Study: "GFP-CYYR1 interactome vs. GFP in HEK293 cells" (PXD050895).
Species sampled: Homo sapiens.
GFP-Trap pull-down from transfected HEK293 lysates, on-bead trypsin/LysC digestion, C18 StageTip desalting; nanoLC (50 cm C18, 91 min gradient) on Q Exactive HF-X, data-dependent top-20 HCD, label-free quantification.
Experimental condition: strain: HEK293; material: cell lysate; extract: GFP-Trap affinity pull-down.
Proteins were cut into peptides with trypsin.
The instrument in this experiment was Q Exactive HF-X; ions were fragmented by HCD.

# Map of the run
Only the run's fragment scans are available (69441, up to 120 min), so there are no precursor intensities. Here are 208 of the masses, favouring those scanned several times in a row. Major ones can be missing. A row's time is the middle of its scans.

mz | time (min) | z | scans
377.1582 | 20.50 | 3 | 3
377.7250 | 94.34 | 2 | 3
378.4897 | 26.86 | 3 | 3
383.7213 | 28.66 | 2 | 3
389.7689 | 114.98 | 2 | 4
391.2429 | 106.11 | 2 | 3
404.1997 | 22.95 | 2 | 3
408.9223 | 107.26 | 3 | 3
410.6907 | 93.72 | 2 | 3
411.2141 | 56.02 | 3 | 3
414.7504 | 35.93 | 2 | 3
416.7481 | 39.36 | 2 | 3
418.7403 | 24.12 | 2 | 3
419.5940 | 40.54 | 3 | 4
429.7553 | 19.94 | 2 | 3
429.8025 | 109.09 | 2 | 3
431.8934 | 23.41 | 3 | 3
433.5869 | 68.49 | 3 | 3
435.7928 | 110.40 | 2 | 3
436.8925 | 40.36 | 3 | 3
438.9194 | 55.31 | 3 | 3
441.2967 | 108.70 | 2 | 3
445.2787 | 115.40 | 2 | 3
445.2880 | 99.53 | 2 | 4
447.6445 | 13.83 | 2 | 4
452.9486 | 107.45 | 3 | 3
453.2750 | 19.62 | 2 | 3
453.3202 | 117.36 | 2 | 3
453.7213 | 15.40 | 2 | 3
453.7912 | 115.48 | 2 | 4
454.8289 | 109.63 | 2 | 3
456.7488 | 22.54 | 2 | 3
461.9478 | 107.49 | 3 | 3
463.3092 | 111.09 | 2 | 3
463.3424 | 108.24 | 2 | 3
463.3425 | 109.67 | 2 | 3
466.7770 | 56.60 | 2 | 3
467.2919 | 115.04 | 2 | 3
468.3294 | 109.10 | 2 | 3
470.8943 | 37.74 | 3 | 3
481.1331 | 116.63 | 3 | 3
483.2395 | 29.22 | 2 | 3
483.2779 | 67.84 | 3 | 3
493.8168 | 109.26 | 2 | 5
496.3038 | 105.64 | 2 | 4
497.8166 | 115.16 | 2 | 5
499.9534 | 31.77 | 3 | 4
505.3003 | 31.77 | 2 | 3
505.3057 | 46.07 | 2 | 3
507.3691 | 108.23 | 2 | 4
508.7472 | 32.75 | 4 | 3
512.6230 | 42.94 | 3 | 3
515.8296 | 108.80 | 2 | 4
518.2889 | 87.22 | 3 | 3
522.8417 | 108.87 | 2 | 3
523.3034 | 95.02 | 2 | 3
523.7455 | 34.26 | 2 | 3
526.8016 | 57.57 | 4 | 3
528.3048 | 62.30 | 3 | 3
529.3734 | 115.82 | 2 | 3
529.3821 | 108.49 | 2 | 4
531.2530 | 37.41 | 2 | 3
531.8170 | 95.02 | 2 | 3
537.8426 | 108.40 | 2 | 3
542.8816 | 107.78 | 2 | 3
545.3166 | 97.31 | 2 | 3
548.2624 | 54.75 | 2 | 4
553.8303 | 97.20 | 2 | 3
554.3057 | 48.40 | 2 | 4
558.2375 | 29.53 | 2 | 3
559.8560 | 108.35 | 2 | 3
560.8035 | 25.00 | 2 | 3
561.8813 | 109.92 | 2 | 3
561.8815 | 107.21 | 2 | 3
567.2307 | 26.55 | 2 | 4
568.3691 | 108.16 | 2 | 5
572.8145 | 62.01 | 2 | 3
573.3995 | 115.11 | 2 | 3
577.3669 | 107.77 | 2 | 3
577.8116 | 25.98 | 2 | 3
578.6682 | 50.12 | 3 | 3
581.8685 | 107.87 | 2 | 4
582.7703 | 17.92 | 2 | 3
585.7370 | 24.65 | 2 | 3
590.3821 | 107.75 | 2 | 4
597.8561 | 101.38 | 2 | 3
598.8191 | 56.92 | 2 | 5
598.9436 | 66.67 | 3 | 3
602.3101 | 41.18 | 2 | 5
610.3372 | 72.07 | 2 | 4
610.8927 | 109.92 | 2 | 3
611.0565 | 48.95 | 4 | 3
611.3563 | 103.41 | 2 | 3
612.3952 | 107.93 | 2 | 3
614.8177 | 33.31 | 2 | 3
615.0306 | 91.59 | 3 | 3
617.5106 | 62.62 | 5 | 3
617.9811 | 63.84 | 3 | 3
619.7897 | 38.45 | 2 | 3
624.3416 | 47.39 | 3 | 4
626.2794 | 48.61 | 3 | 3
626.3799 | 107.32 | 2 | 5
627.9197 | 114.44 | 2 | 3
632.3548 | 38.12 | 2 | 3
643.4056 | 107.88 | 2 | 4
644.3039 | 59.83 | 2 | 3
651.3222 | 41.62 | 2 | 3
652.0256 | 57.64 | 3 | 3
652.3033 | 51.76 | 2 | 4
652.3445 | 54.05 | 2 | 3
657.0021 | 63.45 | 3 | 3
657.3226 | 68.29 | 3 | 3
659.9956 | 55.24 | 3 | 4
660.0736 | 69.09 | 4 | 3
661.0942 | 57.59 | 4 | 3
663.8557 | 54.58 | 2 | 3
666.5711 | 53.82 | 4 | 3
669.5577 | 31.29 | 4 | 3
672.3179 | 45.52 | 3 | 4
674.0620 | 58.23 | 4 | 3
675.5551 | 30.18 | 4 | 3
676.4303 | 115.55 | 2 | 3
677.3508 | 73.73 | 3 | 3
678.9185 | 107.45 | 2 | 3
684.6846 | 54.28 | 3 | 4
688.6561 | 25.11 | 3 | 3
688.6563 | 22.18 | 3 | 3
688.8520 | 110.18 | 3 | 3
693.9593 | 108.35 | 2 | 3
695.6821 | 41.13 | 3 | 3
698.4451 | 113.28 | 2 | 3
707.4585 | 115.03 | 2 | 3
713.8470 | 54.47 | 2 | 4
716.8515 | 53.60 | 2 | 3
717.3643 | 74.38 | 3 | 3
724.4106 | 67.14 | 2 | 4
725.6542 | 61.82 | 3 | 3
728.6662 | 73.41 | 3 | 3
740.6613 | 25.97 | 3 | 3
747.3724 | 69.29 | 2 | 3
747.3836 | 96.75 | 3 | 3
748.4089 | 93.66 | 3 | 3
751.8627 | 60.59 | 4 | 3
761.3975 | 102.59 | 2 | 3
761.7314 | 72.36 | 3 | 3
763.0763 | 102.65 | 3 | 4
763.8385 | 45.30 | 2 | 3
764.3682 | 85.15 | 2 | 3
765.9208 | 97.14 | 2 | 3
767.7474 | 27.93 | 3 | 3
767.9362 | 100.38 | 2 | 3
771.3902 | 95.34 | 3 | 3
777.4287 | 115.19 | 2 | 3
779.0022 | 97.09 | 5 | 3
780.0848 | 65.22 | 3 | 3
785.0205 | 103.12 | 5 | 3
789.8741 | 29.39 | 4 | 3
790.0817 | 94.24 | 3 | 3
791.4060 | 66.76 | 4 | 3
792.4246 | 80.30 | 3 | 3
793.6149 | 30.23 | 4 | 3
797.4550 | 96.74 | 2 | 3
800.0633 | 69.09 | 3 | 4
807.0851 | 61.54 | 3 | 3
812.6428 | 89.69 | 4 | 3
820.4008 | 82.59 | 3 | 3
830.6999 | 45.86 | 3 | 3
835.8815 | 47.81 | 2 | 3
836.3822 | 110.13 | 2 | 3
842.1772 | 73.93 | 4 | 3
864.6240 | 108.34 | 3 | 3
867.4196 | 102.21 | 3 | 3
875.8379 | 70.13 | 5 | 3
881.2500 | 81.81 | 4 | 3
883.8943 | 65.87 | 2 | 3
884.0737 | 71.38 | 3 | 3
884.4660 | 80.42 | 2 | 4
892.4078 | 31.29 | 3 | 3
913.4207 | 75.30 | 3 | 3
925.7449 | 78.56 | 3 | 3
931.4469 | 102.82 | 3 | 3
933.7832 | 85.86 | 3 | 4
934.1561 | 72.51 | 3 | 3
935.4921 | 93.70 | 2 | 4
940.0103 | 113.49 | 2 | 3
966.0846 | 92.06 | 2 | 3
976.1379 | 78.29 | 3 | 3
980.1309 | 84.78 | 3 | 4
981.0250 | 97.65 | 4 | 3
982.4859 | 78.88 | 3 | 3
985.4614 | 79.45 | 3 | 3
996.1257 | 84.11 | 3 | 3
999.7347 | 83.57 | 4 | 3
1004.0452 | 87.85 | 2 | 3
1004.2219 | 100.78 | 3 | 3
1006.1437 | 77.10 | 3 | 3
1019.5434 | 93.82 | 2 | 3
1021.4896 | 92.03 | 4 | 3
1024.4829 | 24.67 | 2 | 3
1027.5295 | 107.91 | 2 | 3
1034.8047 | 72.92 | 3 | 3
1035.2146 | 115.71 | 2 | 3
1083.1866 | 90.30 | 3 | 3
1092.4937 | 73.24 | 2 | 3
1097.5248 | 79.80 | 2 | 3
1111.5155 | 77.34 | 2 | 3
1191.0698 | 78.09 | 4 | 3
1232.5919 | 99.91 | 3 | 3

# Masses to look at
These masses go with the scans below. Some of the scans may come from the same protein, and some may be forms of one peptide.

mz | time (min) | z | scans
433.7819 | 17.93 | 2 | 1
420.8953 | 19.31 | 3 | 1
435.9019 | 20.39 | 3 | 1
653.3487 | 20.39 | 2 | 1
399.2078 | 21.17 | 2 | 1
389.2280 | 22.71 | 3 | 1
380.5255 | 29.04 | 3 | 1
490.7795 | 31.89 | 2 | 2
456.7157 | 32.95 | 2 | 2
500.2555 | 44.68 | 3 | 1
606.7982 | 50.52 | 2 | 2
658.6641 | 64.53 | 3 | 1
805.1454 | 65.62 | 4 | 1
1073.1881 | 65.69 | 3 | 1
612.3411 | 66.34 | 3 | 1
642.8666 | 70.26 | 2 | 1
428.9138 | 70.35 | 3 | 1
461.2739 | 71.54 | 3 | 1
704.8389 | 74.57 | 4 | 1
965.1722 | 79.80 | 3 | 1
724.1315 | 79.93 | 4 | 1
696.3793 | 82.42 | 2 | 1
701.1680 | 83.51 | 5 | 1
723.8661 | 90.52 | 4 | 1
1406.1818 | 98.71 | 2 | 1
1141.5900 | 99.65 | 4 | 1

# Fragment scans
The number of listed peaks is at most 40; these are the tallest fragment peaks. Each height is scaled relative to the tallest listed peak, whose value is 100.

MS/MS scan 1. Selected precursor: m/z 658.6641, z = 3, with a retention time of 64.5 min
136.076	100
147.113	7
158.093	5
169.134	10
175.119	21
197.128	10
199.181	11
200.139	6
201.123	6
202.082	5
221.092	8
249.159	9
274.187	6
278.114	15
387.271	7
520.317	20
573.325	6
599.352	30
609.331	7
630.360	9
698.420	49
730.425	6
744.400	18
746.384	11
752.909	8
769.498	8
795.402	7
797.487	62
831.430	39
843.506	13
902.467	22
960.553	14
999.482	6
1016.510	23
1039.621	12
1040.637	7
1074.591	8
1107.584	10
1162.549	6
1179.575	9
Peaks accounted for: 147.11 -> y1, 746.38 -> y6, 1107.58 -> y9, 221.09 -> b2, 795.40 -> y14-NH3++, 136.08 -> immonium Y
Peptide call: YGFQASNVTFIHGYIEK (confidence 90%)
Source protein: Arsenite methyltransferase (AS3MT, Q9HBK9)
Probably co-isolated: TRIIDVVYNASNNELVR/3 at m/z 659.36, with 175.12 -> y1, 274.19 -> y2, 387.27 -> y3, 599.35 -> b5, 630.36 -> y5, 698.42 -> b6, 744.40 -> y6, 797.49 -> b7, 831.43 -> y7, 902.47 -> y8, 960.55 -> b8, 1016.51 -> y9, 1074.59 -> b9, 1179.58 -> y10

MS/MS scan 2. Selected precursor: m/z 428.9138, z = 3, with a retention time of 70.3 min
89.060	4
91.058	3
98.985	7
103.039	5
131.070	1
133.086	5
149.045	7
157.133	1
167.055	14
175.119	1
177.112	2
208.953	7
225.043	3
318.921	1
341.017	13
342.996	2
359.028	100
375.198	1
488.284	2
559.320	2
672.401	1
Peaks accounted for: 175.12 -> y1, 375.20 -> y3, 488.28 -> y4, 559.32 -> y5, 672.40 -> y6
Peptide call: GSAALGGVLALAER (confidence 90%)
Source protein: Mitotic-spindle organizing protein 2A (MZT2A, Q6P582)

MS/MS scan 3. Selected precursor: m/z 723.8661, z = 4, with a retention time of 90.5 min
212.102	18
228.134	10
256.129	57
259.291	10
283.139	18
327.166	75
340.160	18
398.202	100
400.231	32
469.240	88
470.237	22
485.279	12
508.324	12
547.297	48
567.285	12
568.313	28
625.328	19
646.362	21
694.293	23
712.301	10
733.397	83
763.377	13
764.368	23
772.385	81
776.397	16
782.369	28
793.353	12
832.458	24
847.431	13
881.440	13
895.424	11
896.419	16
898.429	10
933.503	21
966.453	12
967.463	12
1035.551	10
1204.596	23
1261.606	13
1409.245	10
Peaks accounted for: 400.23 -> y4, 547.30 -> y5, 646.36 -> y6, 733.40 -> y7, 832.46 -> y8, 933.50 -> y9, 772.39 -> y17++, 256.13 -> b3, 327.17 -> b4, 398.20 -> b5, 469.24 -> b6, 568.31 -> b7, 625.33 -> b8, 763.38 -> y17-H2O++, 228.13 -> a3, 212.10 -> int. GPG, 283.14 -> int. GPGA, 340.16 -> int. PGAGG
Peptide call: [Acetyl]-AAAAAAVGPGAGGAGSAVPGGAGPCATVSVFPGAR (confidence 90%)
Source protein: Histone-arginine methyltransferase CARM1 (CARM1, Q86X55)

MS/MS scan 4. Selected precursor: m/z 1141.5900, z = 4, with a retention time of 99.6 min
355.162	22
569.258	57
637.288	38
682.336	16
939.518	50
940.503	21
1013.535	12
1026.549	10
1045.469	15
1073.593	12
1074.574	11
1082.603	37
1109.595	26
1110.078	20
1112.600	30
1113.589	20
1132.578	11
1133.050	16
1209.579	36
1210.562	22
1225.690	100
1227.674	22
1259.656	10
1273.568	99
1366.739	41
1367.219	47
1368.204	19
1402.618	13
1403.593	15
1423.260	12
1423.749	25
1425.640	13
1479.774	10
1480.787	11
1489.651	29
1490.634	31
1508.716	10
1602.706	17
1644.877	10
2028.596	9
Peaks accounted for: 1045.47 -> y8, 1273.57 -> y10, 637.29 -> y10++, 1402.62 -> y11, 1489.65 -> y12, 1602.71 -> y13, 1013.54 -> b9, 1112.60 -> b10, 1225.69 -> b11, 1082.60 -> b20++, 1259.66 -> b23++, 1366.74 -> b25++, 1423.26 -> b26++, 1425.64 -> y12-CH4SO, 1073.59 -> b20-H2O++, 355.16 -> int. PEQ, 569.26 -> int. PEQVD, 682.34 -> int. PEQVDI
Peptide call: SNNLTDRIVVIPGKVEEVSLPEQVDIIISEPMGYM[Oxidation]LFNER at M+3 (confidence 70%); else SNNLTDRIVVIPGKVEEVSLPEQ[Deamidated]VDIIISEPMGYM[Oxidation]LFNER at M+2 (confidence 15%)
Source protein: Histone-arginine methyltransferase CARM1 (CARM1, Q86X55)

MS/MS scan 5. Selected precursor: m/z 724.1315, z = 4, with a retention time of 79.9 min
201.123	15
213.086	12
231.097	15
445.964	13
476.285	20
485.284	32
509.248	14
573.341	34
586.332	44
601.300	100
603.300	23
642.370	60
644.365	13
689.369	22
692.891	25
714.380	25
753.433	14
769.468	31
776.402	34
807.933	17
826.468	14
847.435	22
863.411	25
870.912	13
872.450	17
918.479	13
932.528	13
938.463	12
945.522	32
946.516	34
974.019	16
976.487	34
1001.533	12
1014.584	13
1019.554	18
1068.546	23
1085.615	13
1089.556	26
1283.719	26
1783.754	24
Peaks accounted for: 1014.58 -> y8, 1085.62 -> y9, 1283.72 -> y11, 642.37 -> y11++, 692.89 -> y12++, 807.93 -> y14++, 872.45 -> y15++, 476.29 -> b5, 573.34 -> b6, 769.47 -> b8, 932.53 -> b9, 1019.55 -> b10, 1001.53 -> b10-H2O
Peptide call: APPPLPPVYSMETETPTAEDIQLLKR (confidence 90%)
Source protein: Serine/threonine-protein phosphatase 2A 56 kDa regulatory subunit delta isoform (PPP2R5D, Q14738)

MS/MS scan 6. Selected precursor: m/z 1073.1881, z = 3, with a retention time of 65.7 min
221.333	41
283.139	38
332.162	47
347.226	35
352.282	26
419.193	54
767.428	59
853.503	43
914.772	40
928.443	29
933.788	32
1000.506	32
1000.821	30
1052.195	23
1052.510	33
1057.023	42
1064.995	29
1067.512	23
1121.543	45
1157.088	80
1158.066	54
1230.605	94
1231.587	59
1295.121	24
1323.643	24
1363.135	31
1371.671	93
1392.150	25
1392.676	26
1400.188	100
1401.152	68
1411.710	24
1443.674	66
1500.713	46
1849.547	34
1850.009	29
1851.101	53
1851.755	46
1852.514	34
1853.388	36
Peaks accounted for: 347.23 -> y3, 767.43 -> y7, 1057.02 -> y18++, 1121.54 -> y19++, 1157.09 -> y20++, 1230.61 -> y21++, 1371.67 -> y24++, 1400.19 -> y25++, 1443.67 -> y26++, 332.16 -> b3, 419.19 -> b4, 1363.14 -> y24-NH3++, 1067.51 -> precursor-NH3+++, 283.14 -> int. PGQ
Peptide call: AM[Oxidation]LSGPGQFAENETNEVNFREIPSHVLSK (confidence 90%)
Source protein: Elongin-C (ELOC, Q15369)

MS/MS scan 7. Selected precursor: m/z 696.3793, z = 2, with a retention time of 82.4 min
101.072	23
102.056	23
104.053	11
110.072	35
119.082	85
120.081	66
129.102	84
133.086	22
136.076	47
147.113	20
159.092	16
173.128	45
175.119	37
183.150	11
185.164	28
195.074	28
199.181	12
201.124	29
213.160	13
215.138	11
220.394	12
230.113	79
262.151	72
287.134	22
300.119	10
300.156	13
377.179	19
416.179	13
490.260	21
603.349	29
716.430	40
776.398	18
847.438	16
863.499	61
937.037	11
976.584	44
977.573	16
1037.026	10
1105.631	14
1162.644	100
Peaks accounted for: 175.12 -> y1, 262.15 -> y2, 377.18 -> y3, 490.26 -> y4, 603.35 -> y5, 716.43 -> y6, 863.50 -> y7, 976.58 -> y8, 1105.63 -> y9, 1162.64 -> y10, 230.11 -> b2, 287.13 -> b3, 416.18 -> b4, 300.16 -> int. GEL, 101.07 -> immonium Q, 102.06 -> immonium E, 120.08 -> immonium F
Peptide call: TQGELFLLLDSR (confidence 99%)
Source protein: Superkiller complex protein 2 (SKIC2, Q15477)

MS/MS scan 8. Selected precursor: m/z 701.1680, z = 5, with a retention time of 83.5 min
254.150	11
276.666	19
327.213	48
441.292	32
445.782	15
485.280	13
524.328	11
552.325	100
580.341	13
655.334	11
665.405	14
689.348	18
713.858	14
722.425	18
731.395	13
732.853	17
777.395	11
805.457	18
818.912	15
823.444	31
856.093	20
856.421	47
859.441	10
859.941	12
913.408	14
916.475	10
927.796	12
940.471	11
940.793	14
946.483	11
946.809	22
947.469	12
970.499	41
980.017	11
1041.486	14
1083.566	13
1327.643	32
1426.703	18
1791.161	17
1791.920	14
Peaks accounted for: 580.34 -> y5, 823.44 -> y7, 970.50 -> y8, 1083.57 -> y9, 1327.64 -> y11, 1426.70 -> y12, 713.86 -> y12++, 856.09 -> y23+++, 946.48 -> y26+++, 327.21 -> b3, 552.33 -> b5, 276.67 -> b5++, 665.41 -> b6, 722.43 -> b7, 655.33 -> y11-H2O++, 818.91 -> y14-NH3++, 805.46 -> b8-H2O, 859.44 -> b17-H2O++, 859.94 -> b17-NH3++, 916.48 -> b18-NH3++, 980.02 -> b19-H2O++, 524.33 -> a5, 856.42 -> y23+++ 13C, 946.81 -> y26+++ 13C
Peptide call: RGLPQLGTLGAGNHYAEIQVVDEIFNEYAAKK (confidence 90%)
Source protein: RNA-splicing ligase RtcB homolog (RTCB, Q9Y3I0)

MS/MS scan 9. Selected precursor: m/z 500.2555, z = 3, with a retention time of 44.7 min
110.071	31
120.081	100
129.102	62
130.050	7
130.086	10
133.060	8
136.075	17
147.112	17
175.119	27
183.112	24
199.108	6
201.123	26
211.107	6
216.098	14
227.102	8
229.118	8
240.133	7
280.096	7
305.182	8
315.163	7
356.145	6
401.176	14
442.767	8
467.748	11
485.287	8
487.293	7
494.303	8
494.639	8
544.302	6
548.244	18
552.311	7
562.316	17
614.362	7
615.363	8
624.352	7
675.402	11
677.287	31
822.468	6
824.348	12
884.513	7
Peaks accounted for: 147.11 -> y1, 305.18 -> y3, 562.32 -> y5, 675.40 -> y6, 822.47 -> y7, 401.18 -> b3, 548.24 -> b4, 677.29 -> b5, 824.35 -> b6, 129.10 -> y1-H2O, 130.09 -> y1-NH3, 544.30 -> y5-H2O, 467.75 -> y8-NH3++, 120.08 -> immonium F
Peptide call: RDEFEFLEKASK (confidence 99%)
Source protein: E3 ubiquitin/ISG15 ligase TRIM25 (TRIM25, Q14258)

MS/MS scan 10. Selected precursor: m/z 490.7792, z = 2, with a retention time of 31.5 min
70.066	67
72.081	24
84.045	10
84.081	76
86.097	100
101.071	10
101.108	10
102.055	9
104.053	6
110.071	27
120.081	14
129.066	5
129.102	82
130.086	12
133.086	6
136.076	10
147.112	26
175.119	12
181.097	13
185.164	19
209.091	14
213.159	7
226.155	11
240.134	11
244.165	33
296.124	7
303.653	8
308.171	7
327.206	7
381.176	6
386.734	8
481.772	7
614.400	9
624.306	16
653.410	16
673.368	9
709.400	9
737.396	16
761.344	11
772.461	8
Peaks accounted for: 147.11 -> y1, 244.17 -> y2, 614.40 -> y5, 772.46 -> y7, 386.73 -> y7++, 209.09 -> b2, 296.12 -> b3, 624.31 -> b6, 737.40 -> b7, 129.10 -> y1-H2O, 130.09 -> y1-NH3, 226.16 -> y2-H2O, 303.65 -> b6-H2O++, 84.05 -> a1, 181.10 -> a2, 709.40 -> a7, 481.77 -> precursor-H2O++, 70.07 -> immonium P, 84.08 -> immonium K-NH3, 86.10 -> immonium L/I, 101.07 -> immonium Q, 101.11 -> immonium K
Peptide call: [Gln->pyro-Glu]-QPSATRLPK (confidence 99%)
Source protein: Mitotic-spindle organizing protein 2A (MZT2A, Q6P582) (or a close relative)

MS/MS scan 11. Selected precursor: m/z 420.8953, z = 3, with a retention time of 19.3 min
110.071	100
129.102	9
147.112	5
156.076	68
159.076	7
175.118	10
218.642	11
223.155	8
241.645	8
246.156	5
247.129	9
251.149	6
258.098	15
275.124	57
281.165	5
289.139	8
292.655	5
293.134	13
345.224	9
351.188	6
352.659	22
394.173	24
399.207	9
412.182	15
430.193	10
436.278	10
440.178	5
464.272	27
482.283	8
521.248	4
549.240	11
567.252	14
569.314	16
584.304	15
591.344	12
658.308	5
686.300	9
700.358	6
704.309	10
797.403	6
Peaks accounted for: 175.12 -> y1, 246.16 -> y2, 345.22 -> y3, 482.28 -> y4, 241.65 -> y4++, 569.31 -> y5, 700.36 -> y6, 797.40 -> y7, 399.21 -> y7++, 351.19 -> b3, 464.27 -> b4, 281.17 -> b5++, 436.28 -> a4, 110.07 -> immonium H
Peptide call: RHGIPMSHVAR (confidence 99%)
Source protein: Low molecular weight phosphotyrosine protein phosphatase (ACP1, P24666)

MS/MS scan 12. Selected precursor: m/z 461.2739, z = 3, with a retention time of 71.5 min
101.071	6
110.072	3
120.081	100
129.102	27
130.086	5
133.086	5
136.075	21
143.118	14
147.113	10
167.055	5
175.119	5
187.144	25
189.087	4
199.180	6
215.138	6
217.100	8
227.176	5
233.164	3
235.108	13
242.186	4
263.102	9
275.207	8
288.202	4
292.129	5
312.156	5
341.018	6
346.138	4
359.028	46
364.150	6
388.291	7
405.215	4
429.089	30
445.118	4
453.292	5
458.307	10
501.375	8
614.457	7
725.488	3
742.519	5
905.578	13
Peaks accounted for: 147.11 -> y1, 275.21 -> y2, 388.29 -> y3, 501.38 -> y4, 614.46 -> y5, 742.52 -> y6, 905.58 -> y7, 453.29 -> y7++, 263.10 -> b2, 364.15 -> b3, 129.10 -> y1-H2O, 130.09 -> y1-NH3, 725.49 -> y6-NH3, 346.14 -> b3-H2O, 235.11 -> a2, 187.14 -> int. TI-CO, 199.18 -> int. IL-CO, 215.14 -> int. TI, 227.18 -> int. IL, 242.19 -> int. LK, 292.13 -> int. YQ, 405.22 -> int. IYQ, 101.07 -> immonium Q, 120.08 -> immonium F, 136.08 -> immonium Y
Peptide call: FDTIYQILLKK (confidence 99%)
Source protein: E3 ubiquitin/ISG15 ligase TRIM25 (TRIM25, Q14258)

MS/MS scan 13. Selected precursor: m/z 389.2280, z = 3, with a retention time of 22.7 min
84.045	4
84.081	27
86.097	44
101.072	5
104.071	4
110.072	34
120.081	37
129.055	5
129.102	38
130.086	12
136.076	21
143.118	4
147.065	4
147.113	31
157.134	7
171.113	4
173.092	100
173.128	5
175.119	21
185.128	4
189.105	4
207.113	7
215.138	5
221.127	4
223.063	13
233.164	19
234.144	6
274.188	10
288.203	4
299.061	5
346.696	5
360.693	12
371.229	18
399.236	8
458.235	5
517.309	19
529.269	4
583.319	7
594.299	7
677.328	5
Peaks accounted for: 147.11 -> y1, 234.14 -> y2, 399.24 -> b3, 583.32 -> b5, 360.69 -> b6++, 129.10 -> y1-H2O, 130.09 -> y1-NH3, 215.14 -> y4-NH3++, 84.05 -> immonium E-H2O, 84.08 -> immonium K-NH3, 86.10 -> immonium L/I, 110.07 -> immonium H
Peptide call: REIPSHVLSK (confidence 99%)
Source protein: Elongin-C (ELOC, Q15369)

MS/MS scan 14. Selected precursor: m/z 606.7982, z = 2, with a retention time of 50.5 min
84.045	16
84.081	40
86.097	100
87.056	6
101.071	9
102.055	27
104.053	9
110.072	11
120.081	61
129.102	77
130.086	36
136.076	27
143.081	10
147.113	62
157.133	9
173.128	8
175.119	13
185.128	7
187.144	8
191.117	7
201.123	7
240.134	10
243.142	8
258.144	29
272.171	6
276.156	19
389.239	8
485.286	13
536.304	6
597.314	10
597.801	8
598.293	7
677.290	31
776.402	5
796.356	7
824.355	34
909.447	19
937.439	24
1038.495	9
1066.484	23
Relative to scan 9, the neutral mass is about 286.16 Da lighter. Recurring here: that scan's b5, b6 and y1. Moved by the same mass: scan 9's y5 to 276.16 (y2 here), y6 to 389.24 (y3 here), y7 to 536.30 (y4 here).
Peaks accounted for: 147.11 -> y1, 276.16 -> y2, 389.24 -> y3, 536.30 -> y4, 677.29 -> b5, 824.36 -> b6, 937.44 -> b7, 1066.48 -> b8, 129.10 -> y1-H2O, 130.09 -> y1-NH3, 258.14 -> y2-H2O, 796.36 -> a6, 909.45 -> a7, 84.05 -> immonium E-H2O, 84.08 -> immonium K-NH3, 86.10 -> immonium L/I, 102.06 -> immonium E, 120.08 -> immonium F
Peptide call: RDEFEFLEK (confidence 99%)
Source protein: E3 ubiquitin/ISG15 ligase TRIM25 (TRIM25, Q14258)

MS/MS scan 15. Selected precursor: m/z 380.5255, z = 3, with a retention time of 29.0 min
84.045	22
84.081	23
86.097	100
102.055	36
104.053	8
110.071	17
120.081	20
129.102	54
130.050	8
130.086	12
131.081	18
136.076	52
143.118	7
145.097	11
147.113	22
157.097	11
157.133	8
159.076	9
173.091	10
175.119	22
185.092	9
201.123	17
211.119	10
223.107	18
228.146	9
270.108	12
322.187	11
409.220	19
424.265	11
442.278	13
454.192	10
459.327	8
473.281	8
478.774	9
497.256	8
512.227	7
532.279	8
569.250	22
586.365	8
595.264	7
Peaks accounted for: 175.12 -> y1, 322.19 -> y2, 409.22 -> y3, 512.23 -> y4, 569.25 -> y5, 228.15 -> b2, 442.28 -> b4, 211.12 -> b2-NH3, 424.27 -> b4-H2O, 84.05 -> immonium E-H2O, 86.10 -> immonium L/I, 102.06 -> immonium E, 120.08 -> immonium F
Peptide call: ARLTEGCSFR (confidence 99%)
Source protein: Small ribosomal subunit protein eS27 (RPS27, P42677) (or a close relative)

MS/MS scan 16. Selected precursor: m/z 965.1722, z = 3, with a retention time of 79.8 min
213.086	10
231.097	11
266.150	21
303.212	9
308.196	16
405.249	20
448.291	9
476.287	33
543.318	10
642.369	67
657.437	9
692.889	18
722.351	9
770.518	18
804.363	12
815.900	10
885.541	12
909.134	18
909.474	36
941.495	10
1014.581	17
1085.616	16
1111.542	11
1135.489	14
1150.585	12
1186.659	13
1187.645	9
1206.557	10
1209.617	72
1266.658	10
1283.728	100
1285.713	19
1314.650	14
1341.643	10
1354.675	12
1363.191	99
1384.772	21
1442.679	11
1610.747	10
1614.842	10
The same neutral mass as scan 5, in a different charge state and at about the same time. Recurring here: that scan's b5, y8, y9, y11, y11++ and y12++.
Peaks accounted for: 303.21 -> y2, 657.44 -> y5, 770.52 -> y6, 885.54 -> y7, 1014.58 -> y8, 1085.62 -> y9, 543.32 -> y9++, 1186.66 -> y10, 1283.73 -> y11, 642.37 -> y11++, 1384.77 -> y12, 692.89 -> y12++, 1614.84 -> y14, 1209.62 -> y21++, 1314.65 -> y23++, 1363.19 -> y24++, 909.13 -> y24+++, 266.15 -> b3, 476.29 -> b5, 1150.59 -> b11, 1610.75 -> b15, 1354.68 -> y24-NH3++, 448.29 -> a5, 213.09 -> int. ET-H2O, 231.10 -> int. ET, 308.20 -> int. PPL, 405.25 -> int. PPPL, 909.47 -> y24+++ 13C
Peptide call: APPPLPPVYSMETETPTAEDIQLLKR (confidence 99%)
Source protein: Serine/threonine-protein phosphatase 2A 56 kDa regulatory subunit delta isoform (PPP2R5D, Q14738)

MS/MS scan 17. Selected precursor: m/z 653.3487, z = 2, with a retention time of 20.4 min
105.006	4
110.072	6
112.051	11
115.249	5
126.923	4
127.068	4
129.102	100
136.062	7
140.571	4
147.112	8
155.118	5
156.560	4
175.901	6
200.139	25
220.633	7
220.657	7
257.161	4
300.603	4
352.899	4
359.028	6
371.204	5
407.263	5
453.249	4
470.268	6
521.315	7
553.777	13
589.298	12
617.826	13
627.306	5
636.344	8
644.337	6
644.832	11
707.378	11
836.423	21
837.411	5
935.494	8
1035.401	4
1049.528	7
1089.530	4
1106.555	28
Peaks accounted for: 147.11 -> y1, 521.32 -> y4, 636.34 -> y5, 707.38 -> y6, 836.42 -> y7, 935.49 -> y8, 1049.53 -> y9, 1106.56 -> y10, 553.78 -> y10++, 617.83 -> y11++, 200.14 -> b2, 257.16 -> b3, 371.20 -> b4, 470.27 -> b5, 129.10 -> y1-H2O, 1089.53 -> y10-NH3, 453.25 -> b5-NH3, 644.34 -> precursor-H2O++, 644.83 -> precursor-NH3++
Peptide call: AKGNVEADAFRK (confidence 99%)
Source protein: F-box only protein 22 (FBXO22, Q8NEZ5)

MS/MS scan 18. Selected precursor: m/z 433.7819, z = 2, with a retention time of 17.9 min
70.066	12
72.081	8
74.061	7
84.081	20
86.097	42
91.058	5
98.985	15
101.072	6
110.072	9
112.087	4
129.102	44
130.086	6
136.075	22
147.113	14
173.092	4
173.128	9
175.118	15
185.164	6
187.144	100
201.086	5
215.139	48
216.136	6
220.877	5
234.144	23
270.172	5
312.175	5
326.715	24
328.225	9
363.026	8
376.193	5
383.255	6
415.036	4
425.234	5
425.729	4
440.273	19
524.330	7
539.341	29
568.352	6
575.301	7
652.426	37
Peaks accounted for: 147.11 -> y1, 440.27 -> y3, 539.34 -> y4, 270.17 -> y4++, 652.43 -> y5, 326.72 -> y5++, 383.26 -> y6++, 215.14 -> b2, 328.23 -> b3, 129.10 -> y1-H2O, 130.09 -> y1-NH3, 74.06 -> a1, 187.14 -> a2, 72.08 -> immonium V, 84.08 -> immonium K-NH3, 86.10 -> immonium L/I, 110.07 -> immonium H, 112.09 -> immonium R-NH3
Peptide call: TLLVHRK (confidence 99%)
Source protein: RNA-splicing ligase RtcB homolog (RTCB, Q9Y3I0)

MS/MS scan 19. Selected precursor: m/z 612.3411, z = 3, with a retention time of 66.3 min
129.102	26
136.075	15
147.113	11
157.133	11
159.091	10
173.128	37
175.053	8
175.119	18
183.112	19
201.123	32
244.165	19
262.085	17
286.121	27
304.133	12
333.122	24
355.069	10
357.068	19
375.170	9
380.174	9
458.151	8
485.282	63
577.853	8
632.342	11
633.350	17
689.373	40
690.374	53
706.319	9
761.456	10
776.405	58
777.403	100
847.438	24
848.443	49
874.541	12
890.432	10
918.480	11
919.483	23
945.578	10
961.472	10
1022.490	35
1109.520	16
Peaks accounted for: 147.11 -> y1, 244.17 -> y2, 761.46 -> y6, 874.54 -> y7, 945.58 -> y8, 706.32 -> b6, 890.43 -> b8, 961.47 -> b9, 129.10 -> y1-H2O, 380.17 -> b7-H2O++
Peptide call: RTSMETALALEKLFPK (confidence 90%)
Source protein: F-box only protein 22 (FBXO22, Q8NEZ5)

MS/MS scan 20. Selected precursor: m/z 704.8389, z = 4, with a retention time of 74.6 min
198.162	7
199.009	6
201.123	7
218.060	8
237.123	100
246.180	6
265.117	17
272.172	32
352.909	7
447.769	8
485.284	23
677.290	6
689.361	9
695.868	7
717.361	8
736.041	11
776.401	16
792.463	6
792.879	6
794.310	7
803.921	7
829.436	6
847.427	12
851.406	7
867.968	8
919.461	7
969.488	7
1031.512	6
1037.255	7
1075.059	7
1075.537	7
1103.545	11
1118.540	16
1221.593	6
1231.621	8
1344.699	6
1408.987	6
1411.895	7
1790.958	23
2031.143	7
Peaks accounted for: 246.18 -> y2, 1031.51 -> y9, 1118.54 -> y10, 1231.62 -> y11, 1344.70 -> y12, 867.97 -> y15++, 1075.06 -> y19++, 1103.55 -> y20++, 736.04 -> y20+++, 851.41 -> y24+++, 265.12 -> b2, 237.12 -> a2, 201.12 -> int. IS, 218.06 -> int. GGC, 677.29 -> int. PDAMYV
Peptide call: TYGGCEGPDAMYVKLISSDGHEFIVK (confidence 90%)
Source protein: Elongin-C (ELOC, Q15369)

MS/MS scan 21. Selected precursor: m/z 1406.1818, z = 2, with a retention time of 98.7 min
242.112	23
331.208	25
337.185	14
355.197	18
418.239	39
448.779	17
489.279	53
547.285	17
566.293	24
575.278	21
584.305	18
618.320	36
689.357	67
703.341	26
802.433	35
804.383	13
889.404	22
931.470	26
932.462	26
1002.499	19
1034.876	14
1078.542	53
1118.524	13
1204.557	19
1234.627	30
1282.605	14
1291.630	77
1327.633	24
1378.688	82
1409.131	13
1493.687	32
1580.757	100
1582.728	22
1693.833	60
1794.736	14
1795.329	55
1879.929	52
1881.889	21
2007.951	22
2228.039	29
Peaks accounted for: 331.21 -> y3, 418.24 -> y4, 489.28 -> y5, 618.32 -> y6, 689.36 -> y7, 802.43 -> y8, 931.47 -> y9, 1078.54 -> y10, 1234.63 -> y12, 1378.69 -> y14, 1580.76 -> y16, 1693.83 -> y17, 1879.93 -> y18, 2007.95 -> y19, 2228.04 -> y21, 1291.63 -> y25++, 584.31 -> b7, 804.38 -> b9, 932.46 -> b10, 1118.52 -> b11, 1282.61 -> y25-H2O++, 566.29 -> b7-H2O, 242.11 -> int. PGS, 355.20 -> int. PGSL, 575.28 -> int. PGSLGY
Peptide call: SAAPGSLGYQWLSDGSGVFEIAEASGVR (confidence 99%)
Source protein: Heat shock protein 75 kDa, mitochondrial (TRAP1, Q12931)

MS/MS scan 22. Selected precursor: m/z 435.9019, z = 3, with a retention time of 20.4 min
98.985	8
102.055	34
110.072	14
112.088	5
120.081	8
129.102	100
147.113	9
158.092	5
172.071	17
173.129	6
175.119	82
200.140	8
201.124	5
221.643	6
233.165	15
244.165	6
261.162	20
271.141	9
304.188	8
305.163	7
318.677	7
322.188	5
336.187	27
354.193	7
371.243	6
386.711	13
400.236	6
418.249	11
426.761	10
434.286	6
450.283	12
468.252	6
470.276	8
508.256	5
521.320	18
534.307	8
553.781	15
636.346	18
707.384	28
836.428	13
The same neutral mass as scan 17, in a different charge state and at about the same time. Shared peaks include that scan's b2, b5, y1, y4, y5, y6, y7 and y10++.
Peaks accounted for: 147.11 -> y1, 450.28 -> y3, 521.32 -> y4, 261.16 -> y4++, 636.35 -> y5, 318.68 -> y5++, 707.38 -> y6, 354.19 -> y6++, 836.43 -> y7, 468.25 -> y8++, 553.78 -> y10++, 200.14 -> b2, 470.28 -> b5, 129.10 -> y1-H2O, 271.14 -> int. GNV, 102.06 -> immonium E, 112.09 -> immonium R-NH3, 120.08 -> immonium F
Peptide call: AKGNVEADAFRK (confidence 99%)
Source protein: F-box only protein 22 (FBXO22, Q8NEZ5)

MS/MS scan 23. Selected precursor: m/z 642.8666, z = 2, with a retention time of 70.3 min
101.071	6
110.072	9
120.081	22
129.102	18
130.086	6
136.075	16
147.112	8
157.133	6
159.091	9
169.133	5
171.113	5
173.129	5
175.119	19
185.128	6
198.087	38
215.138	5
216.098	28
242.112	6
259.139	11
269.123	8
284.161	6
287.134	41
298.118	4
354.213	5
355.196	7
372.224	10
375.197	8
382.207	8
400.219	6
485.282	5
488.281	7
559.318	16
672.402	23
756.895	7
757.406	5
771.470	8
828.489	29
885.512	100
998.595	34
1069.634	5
Same neutral mass as scan 2, at another charge and at about the same time. The peaks in common include that scan's y1, y3, y4, y5 and y6.
Peaks accounted for: 175.12 -> y1, 375.20 -> y3, 488.28 -> y4, 559.32 -> y5, 672.40 -> y6, 771.47 -> y7, 828.49 -> y8, 885.51 -> y9, 998.60 -> y10, 1069.63 -> y11, 216.10 -> b3, 287.13 -> b4, 400.22 -> b5, 198.09 -> b3-H2O, 269.12 -> b4-H2O, 382.21 -> b5-H2O, 259.14 -> a4, 372.22 -> a5, 157.13 -> int. AL-CO, 171.11 -> int. LG, 185.13 -> int. AL
Peptide call: GSAALGGVLALAER (confidence 99%)
Source protein: Mitotic-spindle organizing protein 2A (MZT2A, Q6P582)

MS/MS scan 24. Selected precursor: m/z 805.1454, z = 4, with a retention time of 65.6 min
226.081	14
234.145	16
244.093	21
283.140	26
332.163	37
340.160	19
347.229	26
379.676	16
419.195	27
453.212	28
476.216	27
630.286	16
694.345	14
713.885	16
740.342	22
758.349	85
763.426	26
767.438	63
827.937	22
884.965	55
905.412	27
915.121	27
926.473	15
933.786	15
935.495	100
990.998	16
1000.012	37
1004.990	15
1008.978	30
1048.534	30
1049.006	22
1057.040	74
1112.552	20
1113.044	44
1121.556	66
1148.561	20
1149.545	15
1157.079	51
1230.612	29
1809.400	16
Same neutral mass as scan 6, in a different charge state and at about the same time. Shared peaks include that scan's b3, b4, y3, y7, y18++, y19++, y20++ and y21++.
Peaks accounted for: 234.15 -> y2, 347.23 -> y3, 767.44 -> y7, 713.89 -> y12++, 763.43 -> y13++, 827.94 -> y14++, 884.97 -> y15++, 935.50 -> y16++, 1000.01 -> y17++, 1057.04 -> y18++, 1121.56 -> y19++, 1157.08 -> y20++, 1230.61 -> y21++, 933.79 -> y25+++, 332.16 -> b3, 419.20 -> b4, 476.22 -> b5, 630.29 -> b7, 758.35 -> b8, 905.41 -> b9, 926.47 -> y16-H2O++, 991.00 -> y17-H2O++, 1048.53 -> y18-NH3++, 1112.55 -> y19-H2O++, 1113.04 -> y19-NH3++, 1148.56 -> y20-NH3++, 740.34 -> b8-H2O, 226.08 -> int. EN-H2O, 244.09 -> int. EN, 283.14 -> int. PGQ, 340.16 -> int. GPGQ
Peptide call: AM[Oxidation]LSGPGQFAENETNEVNFREIPSHVLSK (confidence 98%)
Source protein: Elongin-C (ELOC, Q15369)

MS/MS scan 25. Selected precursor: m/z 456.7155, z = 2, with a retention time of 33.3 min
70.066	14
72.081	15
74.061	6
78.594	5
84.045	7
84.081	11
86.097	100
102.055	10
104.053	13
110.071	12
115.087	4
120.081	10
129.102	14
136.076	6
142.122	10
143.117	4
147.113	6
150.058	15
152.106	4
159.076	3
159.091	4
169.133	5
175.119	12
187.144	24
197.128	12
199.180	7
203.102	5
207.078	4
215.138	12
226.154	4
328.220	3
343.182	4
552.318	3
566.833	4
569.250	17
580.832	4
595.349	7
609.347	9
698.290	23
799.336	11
Compared with scan 15, this peptide measures about 227.14 Da lighter. Shared peaks include that scan's y1 and y5. Moved by the same mass: scan 15's b4 to 215.14 (b2 here).
Peaks accounted for: 175.12 -> y1, 569.25 -> y5, 698.29 -> y6, 799.34 -> y7, 215.14 -> b2, 197.13 -> b2-H2O, 187.14 -> a2, 74.06 -> immonium T, 84.05 -> immonium E-H2O, 86.10 -> immonium L/I, 102.06 -> immonium E, 120.08 -> immonium F
Peptide call: LTEGCSFR (confidence 99%)
Source protein: Small ribosomal subunit protein eS27 (RPS27, P42677) (or a close relative)

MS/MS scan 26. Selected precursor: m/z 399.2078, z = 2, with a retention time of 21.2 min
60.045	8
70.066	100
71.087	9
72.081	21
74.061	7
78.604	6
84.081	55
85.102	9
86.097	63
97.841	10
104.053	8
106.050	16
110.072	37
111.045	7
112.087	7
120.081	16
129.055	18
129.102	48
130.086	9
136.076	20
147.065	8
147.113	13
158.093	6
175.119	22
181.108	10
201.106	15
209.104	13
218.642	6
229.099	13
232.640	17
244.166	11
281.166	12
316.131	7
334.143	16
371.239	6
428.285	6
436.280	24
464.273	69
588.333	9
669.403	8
Relative to scan 11, this peptide measures about 463.26 Da lighter. The peaks in common include that scan's b4 and b5++. Moved by the same mass: scan 11's y5 to 106.05 (y1 here), y7 to 334.14 (y3 here).
Peaks accounted for: 106.05 -> y1, 334.14 -> y3, 464.27 -> b4, 232.64 -> b4++, 281.17 -> b5++, 316.13 -> y3-H2O, 436.28 -> a4, 201.11 -> int. PM-CO, 229.10 -> int. PM, 60.05 -> immonium S, 70.07 -> immonium P, 86.10 -> immonium L/I, 104.05 -> immonium M, 110.07 -> immonium H, 112.09 -> immonium R-NH3
Peptide call: RHGIPMS (confidence 60%)
Source protein: Low molecular weight phosphotyrosine protein phosphatase (ACP1, P24666), if the peptide is right

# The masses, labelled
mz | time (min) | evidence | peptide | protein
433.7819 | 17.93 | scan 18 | TLLVHRK | RTCB
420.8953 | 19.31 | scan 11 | RHGIPMSHVAR | ACP1
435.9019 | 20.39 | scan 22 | AKGNVEADAFRK | FBXO22
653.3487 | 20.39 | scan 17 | AKGNVEADAFRK | FBXO22
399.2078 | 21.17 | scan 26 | RHGIPMS (uncertain) | ACP1, if the peptide is right
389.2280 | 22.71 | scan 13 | REIPSHVLSK | ELOC
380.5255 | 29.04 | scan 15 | ARLTEGCSFR | RPS27 (or a close relative)
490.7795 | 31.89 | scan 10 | [Gln->pyro-Glu]-QPSATRLPK | MZT2A (or a close relative)
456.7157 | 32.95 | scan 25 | LTEGCSFR | RPS27 (or a close relative)
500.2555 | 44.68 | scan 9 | RDEFEFLEKASK | TRIM25
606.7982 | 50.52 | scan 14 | RDEFEFLEK | TRIM25
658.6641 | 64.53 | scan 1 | YGFQASNVTFIHGYIEK | AS3MT
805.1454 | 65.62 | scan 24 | AM[Oxidation]LSGPGQFAENETNEVNFREIPSHVLSK | ELOC
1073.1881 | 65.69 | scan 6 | AM[Oxidation]LSGPGQFAENETNEVNFREIPSHVLSK | ELOC
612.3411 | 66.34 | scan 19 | RTSMETALALEKLFPK | FBXO22
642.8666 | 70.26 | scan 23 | GSAALGGVLALAER | MZT2A
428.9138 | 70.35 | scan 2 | GSAALGGVLALAER | MZT2A
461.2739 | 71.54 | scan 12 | FDTIYQILLKK | TRIM25
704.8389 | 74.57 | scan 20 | TYGGCEGPDAMYVKLISSDGHEFIVK | ELOC
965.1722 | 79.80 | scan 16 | APPPLPPVYSMETETPTAEDIQLLKR | PPP2R5D
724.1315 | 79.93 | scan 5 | APPPLPPVYSMETETPTAEDIQLLKR | PPP2R5D
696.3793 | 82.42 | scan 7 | TQGELFLLLDSR | SKIC2
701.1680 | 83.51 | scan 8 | RGLPQLGTLGAGNHYAEIQVVDEIFNEYAAKK | RTCB
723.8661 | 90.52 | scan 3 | [Acetyl]-AAAAAAVGPGAGGAGSAVPGGAGPCATVSVFPGAR | CARM1
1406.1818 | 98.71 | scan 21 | SAAPGSLGYQWLSDGSGVFEIAEASGVR | TRAP1
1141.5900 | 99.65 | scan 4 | SNNLTDRIVVIPGKVEEVSLPEQVDIIISEPMGYM[Oxidation]LFNER at M+3 (uncertain) | CARM1

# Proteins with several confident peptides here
- Scans 2, 10 and 23: 2 peptides of Mitotic-spindle organizing protein 2A (MZT2A, Q6P582). These scans cover residues 111-124 and 137-145 of its 158 residues. 1 of the peptides could also come from a close relative.
- Scans 3 and 4: 2 peptides of Histone-arginine methyltransferase CARM1 (CARM1, Q86X55). These scans cover residues 2-36 and 228-267 of its 608 residues.
- Scans 6, 13, 20 and 24: 3 peptides of Elongin-C (ELOC, Q15369). These scans cover residues 7-32 and 44-72 of its 112 residues.
- Scans 8 and 18: 2 peptides of RNA-splicing ligase RtcB homolog (RTCB, Q9Y3I0). These scans cover residues 214-245 and 369-375 of its 505 residues.
- Scans 9, 12 and 14: 3 peptides of E3 ubiquitin/ISG15 ligase TRIM25 (TRIM25, Q14258). These scans cover residues 274-284 and 302-313 of its 630 residues.
- Scans 15 and 25: 2 peptides of Small ribosomal subunit protein eS27 (RPS27, P42677). These scans cover residues 71-80 of its 84 residues. Each could also come from a close relative.
- Scans 17, 19 and 22: 2 peptides of F-box only protein 22 (FBXO22, Q8NEZ5). These scans cover residues 126-141 and 336-347 of its 403 residues.